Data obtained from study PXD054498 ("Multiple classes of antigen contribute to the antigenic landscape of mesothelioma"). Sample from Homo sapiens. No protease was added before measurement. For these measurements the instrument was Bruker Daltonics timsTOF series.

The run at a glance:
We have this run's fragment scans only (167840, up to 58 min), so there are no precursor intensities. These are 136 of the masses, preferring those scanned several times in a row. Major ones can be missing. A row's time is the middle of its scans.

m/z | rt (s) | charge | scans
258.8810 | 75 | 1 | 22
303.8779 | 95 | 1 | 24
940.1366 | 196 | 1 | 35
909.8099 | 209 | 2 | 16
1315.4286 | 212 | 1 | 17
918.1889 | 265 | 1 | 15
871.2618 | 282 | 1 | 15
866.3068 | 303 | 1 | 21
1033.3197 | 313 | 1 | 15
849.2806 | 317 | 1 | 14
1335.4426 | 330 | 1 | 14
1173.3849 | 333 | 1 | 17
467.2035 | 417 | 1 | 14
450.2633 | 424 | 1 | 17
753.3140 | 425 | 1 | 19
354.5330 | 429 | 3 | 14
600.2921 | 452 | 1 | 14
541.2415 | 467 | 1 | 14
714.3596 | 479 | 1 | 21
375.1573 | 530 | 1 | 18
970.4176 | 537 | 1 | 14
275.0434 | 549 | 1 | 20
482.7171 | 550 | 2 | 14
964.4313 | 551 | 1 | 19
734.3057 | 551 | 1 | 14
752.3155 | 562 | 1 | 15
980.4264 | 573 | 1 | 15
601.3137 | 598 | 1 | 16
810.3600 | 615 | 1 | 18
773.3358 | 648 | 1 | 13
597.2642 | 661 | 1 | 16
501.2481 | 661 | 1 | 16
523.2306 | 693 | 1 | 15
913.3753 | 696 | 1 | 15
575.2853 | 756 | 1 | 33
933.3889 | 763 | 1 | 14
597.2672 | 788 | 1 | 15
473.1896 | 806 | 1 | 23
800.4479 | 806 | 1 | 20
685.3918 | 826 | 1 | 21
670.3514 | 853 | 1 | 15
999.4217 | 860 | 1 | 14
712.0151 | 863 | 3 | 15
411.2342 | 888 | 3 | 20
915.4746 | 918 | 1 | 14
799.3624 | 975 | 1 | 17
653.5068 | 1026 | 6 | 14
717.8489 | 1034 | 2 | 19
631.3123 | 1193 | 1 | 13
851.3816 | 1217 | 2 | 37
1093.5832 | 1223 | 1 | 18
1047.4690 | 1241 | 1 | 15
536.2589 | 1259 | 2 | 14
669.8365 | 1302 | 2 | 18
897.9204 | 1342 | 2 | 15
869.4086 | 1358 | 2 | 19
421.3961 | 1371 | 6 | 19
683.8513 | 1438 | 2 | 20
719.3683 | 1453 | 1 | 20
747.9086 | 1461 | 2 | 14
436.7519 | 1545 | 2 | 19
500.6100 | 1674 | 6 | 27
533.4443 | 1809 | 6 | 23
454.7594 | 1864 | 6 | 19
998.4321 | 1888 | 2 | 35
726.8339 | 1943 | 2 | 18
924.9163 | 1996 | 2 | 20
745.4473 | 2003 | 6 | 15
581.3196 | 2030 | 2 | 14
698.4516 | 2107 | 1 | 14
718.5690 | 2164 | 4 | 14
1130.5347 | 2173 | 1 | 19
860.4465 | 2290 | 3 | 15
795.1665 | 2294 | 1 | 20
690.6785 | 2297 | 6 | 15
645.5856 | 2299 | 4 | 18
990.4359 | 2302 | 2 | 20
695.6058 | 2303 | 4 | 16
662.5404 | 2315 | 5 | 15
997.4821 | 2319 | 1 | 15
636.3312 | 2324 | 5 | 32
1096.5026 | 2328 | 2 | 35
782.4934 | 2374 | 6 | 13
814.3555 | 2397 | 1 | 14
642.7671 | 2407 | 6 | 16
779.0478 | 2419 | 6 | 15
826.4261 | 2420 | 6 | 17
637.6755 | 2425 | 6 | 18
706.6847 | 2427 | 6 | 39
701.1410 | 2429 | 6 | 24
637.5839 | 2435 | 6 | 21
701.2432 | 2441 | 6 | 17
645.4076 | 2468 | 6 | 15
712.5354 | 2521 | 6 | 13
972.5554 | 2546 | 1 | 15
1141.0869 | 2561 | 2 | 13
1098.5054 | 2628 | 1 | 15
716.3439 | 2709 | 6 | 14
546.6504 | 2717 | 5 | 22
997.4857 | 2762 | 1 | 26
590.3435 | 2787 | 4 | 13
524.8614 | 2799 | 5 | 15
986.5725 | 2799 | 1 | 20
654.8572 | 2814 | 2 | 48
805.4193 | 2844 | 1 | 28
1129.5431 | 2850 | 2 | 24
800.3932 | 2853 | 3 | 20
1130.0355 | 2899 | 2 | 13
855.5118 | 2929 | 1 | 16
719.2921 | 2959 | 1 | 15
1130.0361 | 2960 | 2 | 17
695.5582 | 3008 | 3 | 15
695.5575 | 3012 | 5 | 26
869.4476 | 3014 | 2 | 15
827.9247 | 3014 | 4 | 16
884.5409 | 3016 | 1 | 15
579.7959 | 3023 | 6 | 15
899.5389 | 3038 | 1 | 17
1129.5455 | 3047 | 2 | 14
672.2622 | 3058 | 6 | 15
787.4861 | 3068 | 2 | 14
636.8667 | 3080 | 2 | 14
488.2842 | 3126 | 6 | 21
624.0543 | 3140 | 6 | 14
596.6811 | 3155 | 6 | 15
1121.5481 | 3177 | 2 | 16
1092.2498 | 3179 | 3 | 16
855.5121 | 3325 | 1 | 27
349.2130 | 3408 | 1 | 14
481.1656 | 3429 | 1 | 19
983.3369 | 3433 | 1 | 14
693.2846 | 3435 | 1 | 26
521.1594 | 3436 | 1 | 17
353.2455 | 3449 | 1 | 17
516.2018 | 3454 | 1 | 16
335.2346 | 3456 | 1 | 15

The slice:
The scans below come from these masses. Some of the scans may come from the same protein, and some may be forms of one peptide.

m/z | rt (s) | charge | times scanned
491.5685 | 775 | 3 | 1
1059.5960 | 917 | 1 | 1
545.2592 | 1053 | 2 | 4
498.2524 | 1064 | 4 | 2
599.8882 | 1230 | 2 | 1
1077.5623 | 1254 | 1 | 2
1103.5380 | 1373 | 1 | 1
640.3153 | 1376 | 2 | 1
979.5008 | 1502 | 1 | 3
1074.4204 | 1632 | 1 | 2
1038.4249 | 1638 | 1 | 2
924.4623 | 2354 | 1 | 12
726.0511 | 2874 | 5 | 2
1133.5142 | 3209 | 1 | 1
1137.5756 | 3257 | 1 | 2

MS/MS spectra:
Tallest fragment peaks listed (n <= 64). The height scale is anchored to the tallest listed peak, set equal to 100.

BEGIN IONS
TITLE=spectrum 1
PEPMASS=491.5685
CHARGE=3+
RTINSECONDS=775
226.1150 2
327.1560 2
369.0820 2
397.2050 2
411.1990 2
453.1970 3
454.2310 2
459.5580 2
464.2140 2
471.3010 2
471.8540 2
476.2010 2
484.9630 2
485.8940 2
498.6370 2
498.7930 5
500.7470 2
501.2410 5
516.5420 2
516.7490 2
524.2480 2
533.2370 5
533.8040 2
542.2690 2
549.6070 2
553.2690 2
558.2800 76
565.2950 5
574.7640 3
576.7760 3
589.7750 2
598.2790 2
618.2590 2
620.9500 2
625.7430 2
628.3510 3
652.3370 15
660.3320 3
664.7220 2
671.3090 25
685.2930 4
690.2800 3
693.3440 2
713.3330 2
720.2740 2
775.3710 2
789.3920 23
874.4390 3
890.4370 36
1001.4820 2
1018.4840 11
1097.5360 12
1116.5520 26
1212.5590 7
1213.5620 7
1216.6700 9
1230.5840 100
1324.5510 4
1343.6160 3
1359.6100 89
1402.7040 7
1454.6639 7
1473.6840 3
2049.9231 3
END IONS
Annotated peaks: 565.2950 y4, 652.3370 y5, 789.3920 y6, 890.4370 y7, 1018.4840 y8, 558.2800 y9^2, 1230.5840 y10, 1359.6100 y11, 411.1990 b7^2, 589.7750 b10^2, 1001.4820 y8-NH3, 500.7470 y8-H2O^2, 501.2410 y8-NH3^2, 1097.5360 y9-H2O, 1212.5590 y10-H2O, 1213.5620 y10-NH3, 671.3090 y11-H2O^2, 485.8940 prec-NH3^3, 226.1150 int(PQ), 464.2140 int(PQTH)
Assignment: LEDPQTHSNRIY (very strong, 99%)
From: Heat shock protein HSP 90-beta (HSP90AB1, P08238)

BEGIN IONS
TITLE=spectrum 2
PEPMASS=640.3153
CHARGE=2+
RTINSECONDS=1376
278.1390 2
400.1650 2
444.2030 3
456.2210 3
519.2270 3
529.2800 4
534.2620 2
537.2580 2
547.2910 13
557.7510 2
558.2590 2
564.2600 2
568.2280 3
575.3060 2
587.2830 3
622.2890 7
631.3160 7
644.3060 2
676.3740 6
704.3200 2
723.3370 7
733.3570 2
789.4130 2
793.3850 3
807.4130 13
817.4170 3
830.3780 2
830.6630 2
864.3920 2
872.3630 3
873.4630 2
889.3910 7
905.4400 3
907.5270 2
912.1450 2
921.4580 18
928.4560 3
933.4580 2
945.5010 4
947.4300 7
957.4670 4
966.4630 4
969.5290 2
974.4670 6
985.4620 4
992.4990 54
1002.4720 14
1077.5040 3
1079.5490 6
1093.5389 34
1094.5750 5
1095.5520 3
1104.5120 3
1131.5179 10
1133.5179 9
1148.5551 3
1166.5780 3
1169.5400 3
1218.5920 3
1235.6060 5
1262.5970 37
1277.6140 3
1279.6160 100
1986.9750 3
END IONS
Annotated peaks: 676.3740 y5, 807.4130 y6, 921.4580 y7, 992.4990 y8, 1093.5389 y9, 889.3910 b7, 1002.4720 b8, 1133.5179 b9, 789.4130 y6-H2O, 872.3630 b7-NH3, 558.2590 b9-H2O^2, 974.4670 a8, 631.3160 prec-H2O^2, 1279.6160 prec
Assignment: WTANMERIMK (very strong, 99%)
From: Heat shock protein HSP 90-beta (HSP90AB1, P08238) (or a close relative)

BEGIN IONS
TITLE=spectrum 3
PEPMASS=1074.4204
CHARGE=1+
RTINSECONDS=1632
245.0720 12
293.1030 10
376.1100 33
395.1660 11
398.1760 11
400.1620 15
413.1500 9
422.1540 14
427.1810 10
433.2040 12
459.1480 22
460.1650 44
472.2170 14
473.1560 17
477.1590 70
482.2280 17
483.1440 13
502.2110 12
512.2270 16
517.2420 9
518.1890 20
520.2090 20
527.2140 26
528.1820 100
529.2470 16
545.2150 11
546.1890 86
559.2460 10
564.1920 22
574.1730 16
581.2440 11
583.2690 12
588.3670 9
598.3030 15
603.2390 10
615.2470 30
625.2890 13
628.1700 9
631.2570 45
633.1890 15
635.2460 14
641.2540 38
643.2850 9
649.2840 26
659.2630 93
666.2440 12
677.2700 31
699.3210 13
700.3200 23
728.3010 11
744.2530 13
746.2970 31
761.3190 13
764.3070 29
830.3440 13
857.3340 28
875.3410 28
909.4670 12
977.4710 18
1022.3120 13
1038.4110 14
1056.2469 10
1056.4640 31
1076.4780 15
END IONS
Annotated peaks: 699.3210 y6, 830.3440 y7, 245.0720 b2, 376.1100 b3, 477.1590 b4, 564.1920 b5, 677.2700 b6, 764.3070 b7, 459.1480 b4-H2O, 546.1890 b5-H2O, 659.2630 b6-H2O, 746.2970 b7-H2O, 875.3410 b8-H2O, 649.2840 a6, 433.2040 int(MTSL)
Assignment: DEMTSLSEY (very strong, 99%)
From: Heat shock protein HSP 90-beta (HSP90AB1, P08238) (or a close relative)

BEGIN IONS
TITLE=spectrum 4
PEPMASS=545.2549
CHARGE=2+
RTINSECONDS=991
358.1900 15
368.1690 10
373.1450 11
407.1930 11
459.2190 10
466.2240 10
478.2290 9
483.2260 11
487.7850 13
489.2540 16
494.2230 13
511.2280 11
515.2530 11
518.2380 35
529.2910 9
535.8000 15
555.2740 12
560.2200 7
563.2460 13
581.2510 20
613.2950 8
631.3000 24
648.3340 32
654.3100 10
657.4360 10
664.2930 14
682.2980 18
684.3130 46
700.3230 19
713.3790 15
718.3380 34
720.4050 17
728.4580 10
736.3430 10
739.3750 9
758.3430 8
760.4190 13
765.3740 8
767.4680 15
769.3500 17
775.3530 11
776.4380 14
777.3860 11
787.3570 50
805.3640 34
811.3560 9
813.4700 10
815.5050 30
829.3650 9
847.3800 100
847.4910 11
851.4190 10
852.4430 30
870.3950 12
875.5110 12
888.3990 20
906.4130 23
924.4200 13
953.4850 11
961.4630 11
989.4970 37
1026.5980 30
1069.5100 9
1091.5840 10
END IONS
Annotated peaks: 684.3130 y6, 847.3800 y7, 736.3430 b6, 924.4200 b8, 829.3650 y7-H2O, 631.3000 b5-H2O, 718.3380 b6-H2O, 805.3640 b7-H2O, 906.4130 b8-H2O, 407.1930 int(YKD), 494.2230 int(YKDS)
Assignment: EIYKDSSTF (strong, 90%)
From: N(6)-adenosine-methyltransferase non-catalytic subunit METTL14 (METTL14, Q9HCE5)

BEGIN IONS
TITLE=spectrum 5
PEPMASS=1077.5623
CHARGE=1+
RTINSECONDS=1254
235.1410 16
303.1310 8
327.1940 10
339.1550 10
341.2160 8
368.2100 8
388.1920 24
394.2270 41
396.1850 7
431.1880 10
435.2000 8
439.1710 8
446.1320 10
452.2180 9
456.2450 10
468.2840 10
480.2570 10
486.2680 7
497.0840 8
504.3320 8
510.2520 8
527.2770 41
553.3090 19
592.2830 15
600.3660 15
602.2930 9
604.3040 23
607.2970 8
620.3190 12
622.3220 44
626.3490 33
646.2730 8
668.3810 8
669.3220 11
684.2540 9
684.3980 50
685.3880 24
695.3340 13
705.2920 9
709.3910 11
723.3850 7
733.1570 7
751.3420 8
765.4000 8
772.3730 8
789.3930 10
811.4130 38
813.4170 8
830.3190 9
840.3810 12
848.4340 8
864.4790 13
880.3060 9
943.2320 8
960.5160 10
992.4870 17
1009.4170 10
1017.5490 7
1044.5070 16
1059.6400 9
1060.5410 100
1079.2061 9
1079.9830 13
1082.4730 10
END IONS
Annotated peaks: 452.2180 y3, 622.3220 y5, 751.3420 y6, 864.4790 y7, 327.1940 b3, 456.2450 b4, 527.2770 b5, 626.3490 b6, 789.3930 b7, 510.2520 b5-NH3, 772.3730 b7-NH3, 1060.5410 prec-NH3
Assignment: NVIEAVYNR (very strong, 99%)
From: Protein phosphatase 1A (PPM1A, P35813)

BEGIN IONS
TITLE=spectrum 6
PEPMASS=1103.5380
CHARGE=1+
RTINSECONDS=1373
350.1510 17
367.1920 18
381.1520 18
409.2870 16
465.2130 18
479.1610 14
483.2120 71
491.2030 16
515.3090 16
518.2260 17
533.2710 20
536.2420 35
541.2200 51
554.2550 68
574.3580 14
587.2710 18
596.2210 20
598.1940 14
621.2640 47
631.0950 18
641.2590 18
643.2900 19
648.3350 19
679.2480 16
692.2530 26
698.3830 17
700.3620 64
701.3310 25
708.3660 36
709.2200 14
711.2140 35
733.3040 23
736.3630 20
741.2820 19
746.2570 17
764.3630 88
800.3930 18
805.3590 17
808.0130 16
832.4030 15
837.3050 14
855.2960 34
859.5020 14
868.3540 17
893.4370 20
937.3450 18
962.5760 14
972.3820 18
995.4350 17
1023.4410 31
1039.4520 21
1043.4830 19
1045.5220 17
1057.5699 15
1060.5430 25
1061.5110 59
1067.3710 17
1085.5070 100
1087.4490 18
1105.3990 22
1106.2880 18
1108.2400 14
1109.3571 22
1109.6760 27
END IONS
Annotated peaks: 708.3660 y6, 893.4370 y8, 483.2120 b5, 554.2550 b6, 701.3310 b7, 800.3930 b8, 805.3590 y7-NH3, 465.2130 b5-H2O, 536.2420 b6-H2O, 1085.5070 prec-H2O
Assignment: (-17.03)-QVANSAFVER (very strong, 99%)
From: Heat shock protein HSP 90-beta (HSP90AB1, P08238) (or a close relative)

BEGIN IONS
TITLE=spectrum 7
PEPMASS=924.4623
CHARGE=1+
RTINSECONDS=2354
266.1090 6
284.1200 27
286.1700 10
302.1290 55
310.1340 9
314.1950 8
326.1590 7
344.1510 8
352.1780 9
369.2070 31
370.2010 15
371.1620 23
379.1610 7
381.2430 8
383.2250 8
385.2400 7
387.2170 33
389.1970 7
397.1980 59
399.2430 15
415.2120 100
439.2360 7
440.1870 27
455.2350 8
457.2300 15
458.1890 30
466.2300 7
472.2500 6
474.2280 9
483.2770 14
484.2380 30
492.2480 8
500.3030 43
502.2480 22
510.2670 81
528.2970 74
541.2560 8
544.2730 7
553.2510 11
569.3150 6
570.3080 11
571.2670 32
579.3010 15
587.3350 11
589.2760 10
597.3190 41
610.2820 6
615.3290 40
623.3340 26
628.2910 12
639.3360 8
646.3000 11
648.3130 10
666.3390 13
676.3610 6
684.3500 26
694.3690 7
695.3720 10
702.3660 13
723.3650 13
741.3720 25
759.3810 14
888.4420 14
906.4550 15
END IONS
Annotated peaks: 310.1340 y3, 623.3340 y6, 694.3690 y7, 302.1290 b3, 415.2120 b4, 528.2970 b5, 615.3290 b6, 702.3660 b7, 759.3810 b8, 379.1610 y4-H2O, 492.2480 y5-H2O, 676.3610 y7-H2O, 397.1980 b4-H2O, 597.3190 b6-H2O, 684.3500 b7-H2O, 741.3720 b8-H2O, 387.2170 a4, 500.3030 a5, 587.3350 a6, 906.4550 prec-H2O, 286.1700 int(TAL), 385.2400 int(ALLS)
Assignment: ETALLSSGF (very strong, 99%)
From: Heat shock protein HSP 90-beta (HSP90AB1, P08238) (or a close relative)

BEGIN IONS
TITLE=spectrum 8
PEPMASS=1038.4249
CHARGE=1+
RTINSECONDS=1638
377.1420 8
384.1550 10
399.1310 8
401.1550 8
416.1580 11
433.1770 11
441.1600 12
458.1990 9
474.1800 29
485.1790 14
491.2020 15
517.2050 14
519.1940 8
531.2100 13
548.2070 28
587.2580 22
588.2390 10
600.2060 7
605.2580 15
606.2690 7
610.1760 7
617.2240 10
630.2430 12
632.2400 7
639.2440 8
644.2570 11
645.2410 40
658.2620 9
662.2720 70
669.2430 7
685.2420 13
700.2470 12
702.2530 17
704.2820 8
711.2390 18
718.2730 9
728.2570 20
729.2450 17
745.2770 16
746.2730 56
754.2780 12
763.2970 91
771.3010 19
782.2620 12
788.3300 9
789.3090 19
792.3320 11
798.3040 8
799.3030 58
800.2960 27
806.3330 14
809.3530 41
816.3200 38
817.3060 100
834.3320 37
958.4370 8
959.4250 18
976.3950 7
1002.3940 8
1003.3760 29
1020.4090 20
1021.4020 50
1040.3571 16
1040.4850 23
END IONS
Annotated peaks: 605.2580 y6, 809.3530 y8, 377.1420 b3, 548.2070 b6, 763.2970 b8, 834.3320 b9, 531.2100 y5-NH3, 587.2580 y6-H2O, 588.2390 y6-NH3, 792.3320 y8-NH3, 745.2770 b8-H2O, 746.2730 b8-NH3, 816.3200 b9-H2O, 817.3060 b9-NH3, 806.3330 a9, 1020.4090 prec-H2O, 1021.4020 prec-NH3, 606.2690 y6 13C
Assignment: DNFGGGNTAW (very strong, 99%)
From: Protein disulfide isomerase CRELD1 (CRELD1, Q96HD1)

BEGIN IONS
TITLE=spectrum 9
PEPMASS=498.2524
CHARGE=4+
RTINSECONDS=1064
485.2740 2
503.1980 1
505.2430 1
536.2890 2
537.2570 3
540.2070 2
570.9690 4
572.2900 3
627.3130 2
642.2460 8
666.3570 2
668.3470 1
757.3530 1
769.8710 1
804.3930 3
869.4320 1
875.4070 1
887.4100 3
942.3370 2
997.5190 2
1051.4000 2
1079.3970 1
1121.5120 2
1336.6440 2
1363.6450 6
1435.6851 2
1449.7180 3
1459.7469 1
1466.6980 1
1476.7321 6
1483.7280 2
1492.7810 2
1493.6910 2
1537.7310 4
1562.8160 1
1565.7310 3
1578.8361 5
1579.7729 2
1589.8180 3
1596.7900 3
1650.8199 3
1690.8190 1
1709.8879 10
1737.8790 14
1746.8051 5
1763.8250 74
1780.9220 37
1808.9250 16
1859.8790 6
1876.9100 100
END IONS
Annotated peaks: 887.4100 y7, 1121.5120 y9, 1493.6910 y12, 1763.8250 y15, 1876.9100 y16, 536.2890 b14^3, 1737.8790 b15, 869.4320 b15^2, 1808.9250 b16, 1746.8051 y15-NH3, 1859.8790 y16-NH3, 1589.8180 b14-NH3, 1709.8879 a15, 1780.9220 a16
Assignment: IIGGRESRPHSRPYMAY (very strong, 98%)
From: Cathepsin G (CTSG, P08311)

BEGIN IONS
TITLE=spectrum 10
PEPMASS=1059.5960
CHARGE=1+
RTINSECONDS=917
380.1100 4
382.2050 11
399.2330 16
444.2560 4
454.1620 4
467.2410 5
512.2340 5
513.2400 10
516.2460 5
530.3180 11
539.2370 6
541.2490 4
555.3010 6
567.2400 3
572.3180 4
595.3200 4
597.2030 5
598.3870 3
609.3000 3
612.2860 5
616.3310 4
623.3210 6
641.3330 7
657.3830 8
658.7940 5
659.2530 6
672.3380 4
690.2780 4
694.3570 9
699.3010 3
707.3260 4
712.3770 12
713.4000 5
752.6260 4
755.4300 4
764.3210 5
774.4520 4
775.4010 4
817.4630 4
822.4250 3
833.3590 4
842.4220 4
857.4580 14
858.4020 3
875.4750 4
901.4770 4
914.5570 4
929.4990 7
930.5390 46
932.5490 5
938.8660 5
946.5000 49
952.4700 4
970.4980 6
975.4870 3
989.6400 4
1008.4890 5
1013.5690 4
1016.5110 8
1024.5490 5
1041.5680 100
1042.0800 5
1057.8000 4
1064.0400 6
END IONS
Annotated peaks: 530.3180 y5, 774.4520 y7, 930.5390 y8, 399.2330 b3, 857.4580 b7, 513.2400 b4-NH3, 641.3330 b5-NH3, 712.3770 b6-NH3, 1041.5680 prec-H2O, 444.2560 int(IMKA)
Assignment: ERIMKAQAL (very strong, 99%)
From: Heat shock protein HSP 90-beta (HSP90AB1, P08238) (or a close relative)

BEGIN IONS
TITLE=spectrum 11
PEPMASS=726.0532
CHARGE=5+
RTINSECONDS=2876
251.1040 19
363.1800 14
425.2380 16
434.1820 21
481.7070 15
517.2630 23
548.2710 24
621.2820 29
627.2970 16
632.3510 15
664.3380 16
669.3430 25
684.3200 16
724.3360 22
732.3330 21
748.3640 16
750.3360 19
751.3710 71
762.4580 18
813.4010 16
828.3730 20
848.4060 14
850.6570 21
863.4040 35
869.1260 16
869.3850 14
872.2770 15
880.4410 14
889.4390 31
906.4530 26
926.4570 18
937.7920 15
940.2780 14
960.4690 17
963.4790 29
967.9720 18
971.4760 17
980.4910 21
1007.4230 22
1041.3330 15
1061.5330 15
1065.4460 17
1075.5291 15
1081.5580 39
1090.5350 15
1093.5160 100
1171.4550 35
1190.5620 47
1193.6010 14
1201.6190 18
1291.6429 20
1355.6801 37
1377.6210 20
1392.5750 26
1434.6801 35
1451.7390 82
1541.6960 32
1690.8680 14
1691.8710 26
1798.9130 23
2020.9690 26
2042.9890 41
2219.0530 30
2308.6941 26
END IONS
Annotated peaks: nothing assigned
Assignment: no reliable match

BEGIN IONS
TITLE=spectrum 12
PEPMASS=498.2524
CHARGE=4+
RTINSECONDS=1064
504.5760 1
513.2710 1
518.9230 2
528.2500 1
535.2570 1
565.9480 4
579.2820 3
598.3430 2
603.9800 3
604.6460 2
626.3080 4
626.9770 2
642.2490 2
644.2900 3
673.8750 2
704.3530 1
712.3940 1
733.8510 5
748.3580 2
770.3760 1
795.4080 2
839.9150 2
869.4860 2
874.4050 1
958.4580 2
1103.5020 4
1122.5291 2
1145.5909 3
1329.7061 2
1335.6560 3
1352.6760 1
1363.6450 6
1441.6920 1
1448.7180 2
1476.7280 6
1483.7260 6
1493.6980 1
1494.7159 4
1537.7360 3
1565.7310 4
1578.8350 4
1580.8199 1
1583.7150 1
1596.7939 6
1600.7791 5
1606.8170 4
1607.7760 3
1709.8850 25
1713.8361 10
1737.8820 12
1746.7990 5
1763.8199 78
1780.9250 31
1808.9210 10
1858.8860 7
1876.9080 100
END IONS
Same precursor as scan 9 and at about the same time. Recurring here: that scan's b15, b16, y12, y15 and y16.
Annotated peaks: 1493.6980 y12, 1763.8199 y15, 1876.9080 y16, 626.3080 y16^3, 869.4860 b8, 673.8750 b12^2, 1606.8170 b14, 1737.8820 b15, 1808.9210 b16, 1103.5020 y9-H2O, 1746.7990 y15-NH3, 1858.8860 y16-H2O, 1329.7061 b12-NH3, 795.4080 b14-NH3^2, 1578.8350 a14, 1709.8850 a15, 1780.9250 a16
Assignment: IIGGRESRPHSRPYMAY (very strong, 99%)
From: Cathepsin G (CTSG, P08311)

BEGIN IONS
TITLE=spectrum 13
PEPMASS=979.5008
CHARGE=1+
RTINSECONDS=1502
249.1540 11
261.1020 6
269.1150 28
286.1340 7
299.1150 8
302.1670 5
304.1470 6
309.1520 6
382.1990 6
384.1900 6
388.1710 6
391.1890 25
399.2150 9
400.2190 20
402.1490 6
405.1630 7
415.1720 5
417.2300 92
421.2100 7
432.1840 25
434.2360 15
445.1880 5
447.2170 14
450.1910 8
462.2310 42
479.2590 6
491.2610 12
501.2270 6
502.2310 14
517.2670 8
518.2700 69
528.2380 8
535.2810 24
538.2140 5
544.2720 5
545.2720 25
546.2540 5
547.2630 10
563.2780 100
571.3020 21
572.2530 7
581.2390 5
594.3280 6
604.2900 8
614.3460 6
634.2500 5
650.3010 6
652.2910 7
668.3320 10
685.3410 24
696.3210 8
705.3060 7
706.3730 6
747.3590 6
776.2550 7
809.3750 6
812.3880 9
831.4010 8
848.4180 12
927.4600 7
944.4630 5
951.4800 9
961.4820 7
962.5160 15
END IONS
Annotated peaks: 417.2300 y4, 518.2700 y5, 391.1890 b3, 462.2310 b4, 563.2780 b5, 747.3590 b7, 848.4180 b8, 302.1670 y3-H2O, 399.2150 y4-H2O, 571.3020 y6-H2O, 685.3410 y7-H2O, 545.2720 b5-H2O, 546.2540 b5-NH3, 249.1540 a2, 434.2360 a4, 535.2810 a5, 961.4820 prec-H2O, 286.1340 int(TPS), 384.1900 int(NATP), 400.2190 int(INAT)
Assignment: YINATPSTL (very strong, 99%)
From: Histone-lysine N-methyltransferase ASH1L (ASH1L, Q9NR48)

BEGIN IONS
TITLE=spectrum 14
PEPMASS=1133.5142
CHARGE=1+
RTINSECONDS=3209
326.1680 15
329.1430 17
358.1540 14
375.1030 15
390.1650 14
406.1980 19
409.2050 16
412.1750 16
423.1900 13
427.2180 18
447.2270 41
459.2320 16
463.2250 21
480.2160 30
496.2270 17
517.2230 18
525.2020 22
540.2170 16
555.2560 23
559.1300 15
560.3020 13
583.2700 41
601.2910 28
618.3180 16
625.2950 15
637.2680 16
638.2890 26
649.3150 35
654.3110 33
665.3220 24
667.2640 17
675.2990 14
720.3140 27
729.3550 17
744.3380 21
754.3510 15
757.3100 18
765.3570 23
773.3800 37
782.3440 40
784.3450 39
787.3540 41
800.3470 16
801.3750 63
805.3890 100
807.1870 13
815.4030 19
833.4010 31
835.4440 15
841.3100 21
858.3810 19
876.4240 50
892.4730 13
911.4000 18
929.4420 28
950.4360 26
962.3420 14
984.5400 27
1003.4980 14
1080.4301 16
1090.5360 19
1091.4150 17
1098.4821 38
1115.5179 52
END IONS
Annotated peaks: 480.2160 y3, 805.3890 y6, 876.4240 y7, 329.1430 b3, 654.3110 b6, 801.3750 b7, 929.4420 b8, 637.2680 b6-NH3, 784.3450 b7-NH3, 773.3800 a7, 1115.5179 prec-H2O, 326.1680 int(PDL), 601.2910 int(PDLFQ)
Assignment: QEAPDLFQW (very strong, 98%)
From: Protein disulfide isomerase CRELD1 (CRELD1, Q96HD1)

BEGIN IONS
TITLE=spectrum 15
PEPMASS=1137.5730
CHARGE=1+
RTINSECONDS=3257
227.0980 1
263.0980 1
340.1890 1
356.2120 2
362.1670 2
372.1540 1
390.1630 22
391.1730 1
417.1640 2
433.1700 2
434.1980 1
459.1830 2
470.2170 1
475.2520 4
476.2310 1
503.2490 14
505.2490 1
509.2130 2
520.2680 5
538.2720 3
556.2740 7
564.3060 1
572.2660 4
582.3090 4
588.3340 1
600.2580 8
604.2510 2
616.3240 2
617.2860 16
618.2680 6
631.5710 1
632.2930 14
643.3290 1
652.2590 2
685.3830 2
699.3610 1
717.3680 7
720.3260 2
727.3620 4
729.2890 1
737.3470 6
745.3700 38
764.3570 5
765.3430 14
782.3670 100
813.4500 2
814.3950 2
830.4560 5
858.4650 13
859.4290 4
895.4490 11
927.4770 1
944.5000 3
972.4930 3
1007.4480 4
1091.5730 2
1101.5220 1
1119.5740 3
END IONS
Annotated peaks: 556.2740 y4, 782.3670 y6, 895.4490 y7, 356.2120 b3, 582.3090 b5, 745.3700 b6, 858.4650 b7, 972.4930 b8, 764.3570 y6-H2O, 765.3430 y6-NH3, 564.3060 b5-H2O, 727.3620 b6-H2O, 717.3680 a6, 830.4560 a7, 944.5000 a8, 1119.5740 prec-H2O, 227.0980 int(PE), 340.1890 int(IPE), 372.1540 int(PEY-H2O), 390.1630 int(PEY), 503.2490 int(IPEY), 617.2860 int(PEYLN), 391.1730 int(PEY) 13C
Assignment: ELIPEYLNF (very strong, 99%)
From: Heat shock protein HSP 90-beta (HSP90AB1, P08238) (or a close relative)

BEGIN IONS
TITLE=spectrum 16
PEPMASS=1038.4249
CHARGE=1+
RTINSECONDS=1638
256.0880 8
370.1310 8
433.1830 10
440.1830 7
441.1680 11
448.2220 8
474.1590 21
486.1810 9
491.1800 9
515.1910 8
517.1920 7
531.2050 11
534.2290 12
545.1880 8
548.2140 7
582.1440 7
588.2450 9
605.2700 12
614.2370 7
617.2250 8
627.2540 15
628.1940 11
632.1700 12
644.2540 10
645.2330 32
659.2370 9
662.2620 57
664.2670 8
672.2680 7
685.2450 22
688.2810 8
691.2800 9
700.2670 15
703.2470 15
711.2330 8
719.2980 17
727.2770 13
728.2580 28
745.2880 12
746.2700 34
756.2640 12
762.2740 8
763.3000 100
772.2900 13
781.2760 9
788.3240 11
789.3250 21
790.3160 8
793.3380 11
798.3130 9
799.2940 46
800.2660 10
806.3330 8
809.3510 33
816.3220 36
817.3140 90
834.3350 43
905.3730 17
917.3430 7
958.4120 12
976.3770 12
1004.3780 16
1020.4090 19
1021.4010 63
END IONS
Same precursor as scan 8 and at about the same time. Shared peaks include that scan's b6, b8, b9, y6 and y8.
Annotated peaks: 605.2700 y6, 809.3510 y8, 491.1800 b5, 548.2140 b6, 662.2620 b7, 763.3000 b8, 834.3350 b9, 531.2050 y5-NH3, 588.2450 y6-NH3, 905.3730 y9-H2O, 474.1590 b5-NH3, 644.2540 b7-H2O, 645.2330 b7-NH3, 745.2880 b8-H2O, 746.2700 b8-NH3, 816.3220 b9-H2O, 817.3140 b9-NH3, 806.3330 a9, 1020.4090 prec-H2O, 1021.4010 prec-NH3
Assignment: DNFGGGNTAW (very strong, 98%)
From: Protein disulfide isomerase CRELD1 (CRELD1, Q96HD1)

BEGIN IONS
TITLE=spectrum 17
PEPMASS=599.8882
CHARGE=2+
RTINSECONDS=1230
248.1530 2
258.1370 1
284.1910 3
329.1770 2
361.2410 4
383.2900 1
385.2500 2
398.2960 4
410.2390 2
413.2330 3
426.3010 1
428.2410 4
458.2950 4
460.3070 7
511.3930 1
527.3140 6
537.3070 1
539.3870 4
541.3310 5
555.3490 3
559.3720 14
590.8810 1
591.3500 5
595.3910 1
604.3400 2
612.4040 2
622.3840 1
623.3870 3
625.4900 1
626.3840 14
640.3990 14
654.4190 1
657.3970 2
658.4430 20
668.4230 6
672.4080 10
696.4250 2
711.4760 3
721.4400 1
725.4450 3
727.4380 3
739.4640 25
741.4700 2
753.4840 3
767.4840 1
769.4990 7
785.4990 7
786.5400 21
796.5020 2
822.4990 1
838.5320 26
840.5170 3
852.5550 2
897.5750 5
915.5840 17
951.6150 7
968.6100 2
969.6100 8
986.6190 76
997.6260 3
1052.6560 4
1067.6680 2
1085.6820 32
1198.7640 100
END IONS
Annotated peaks: 248.1530 y2, 361.2410 y3, 460.3070 y4, 559.3720 y5, 658.4430 y6, 786.5400 y7, 915.5840 y8, 458.2950 y8^2, 986.6190 y9, 1085.6820 y10, 284.1910 b3, 413.2330 b4, 541.3310 b5, 640.3990 b6, 739.4640 b7, 838.5320 b8, 951.6150 b9, 1052.6560 b10, 769.4990 y7-NH3, 385.2500 y7-NH3^2, 897.5750 y8-H2O, 968.6100 y9-H2O, 969.6100 y9-NH3, 1067.6680 y10-H2O, 622.3840 b6-H2O, 721.4400 b7-H2O, 612.4040 a6, 711.4760 a7, 590.8810 prec-H2O^2, 1198.7640 prec, 329.1770 int(AEK), 426.3010 int(KVVV), 428.2410 int(VAEK)
Assignment: LVAEKVVVITK (very strong, 99%)
From: Heat shock protein HSP 90-beta (HSP90AB1, P08238)

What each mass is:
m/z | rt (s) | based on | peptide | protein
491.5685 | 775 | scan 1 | LEDPQTHSNRIY | HSP90AB1
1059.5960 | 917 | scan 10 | ERIMKAQAL | HSP90AB1 (or a close relative)
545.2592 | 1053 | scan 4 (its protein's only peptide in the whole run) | EIYKDSSTF | METTL14 (rests on one peptide)
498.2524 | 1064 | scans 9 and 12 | IIGGRESRPHSRPYMAY | CTSG
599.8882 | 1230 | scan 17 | LVAEKVVVITK | HSP90AB1
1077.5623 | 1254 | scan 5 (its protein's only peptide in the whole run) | NVIEAVYNR | PPM1A (rests on one peptide)
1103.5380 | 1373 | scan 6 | (-17.03)-QVANSAFVER | HSP90AB1 (or a close relative)
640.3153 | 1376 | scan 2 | WTANMERIMK | HSP90AB1 (or a close relative)
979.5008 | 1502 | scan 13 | YINATPSTL | ASH1L
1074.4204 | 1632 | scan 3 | DEMTSLSEY | HSP90AB1 (or a close relative)
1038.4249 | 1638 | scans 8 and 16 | DNFGGGNTAW | CRELD1
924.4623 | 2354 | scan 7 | ETALLSSGF | HSP90AB1 (or a close relative)
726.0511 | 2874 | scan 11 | unassigned | -
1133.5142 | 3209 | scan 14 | QEAPDLFQW | CRELD1
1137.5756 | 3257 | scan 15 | ELIPEYLNF | HSP90AB1 (or a close relative)

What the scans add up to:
- Scans 1, 2, 3, 6, 7, 10, 15 and 17: 8 peptides of Heat shock protein HSP 90-beta (HSP90AB1, P08238). These scans cover residues 138-148, 368-376, 464-472, 493-502, 598-611, 660-668 and 670-681 of its 724 residues. 6 of the peptides could also come from a close relative.
- Scans 8, 14 and 16: 2 peptides of Protein disulfide isomerase CRELD1 (CRELD1, Q96HD1). These scans cover residues 66-75 and 125-133 of its 420 residues.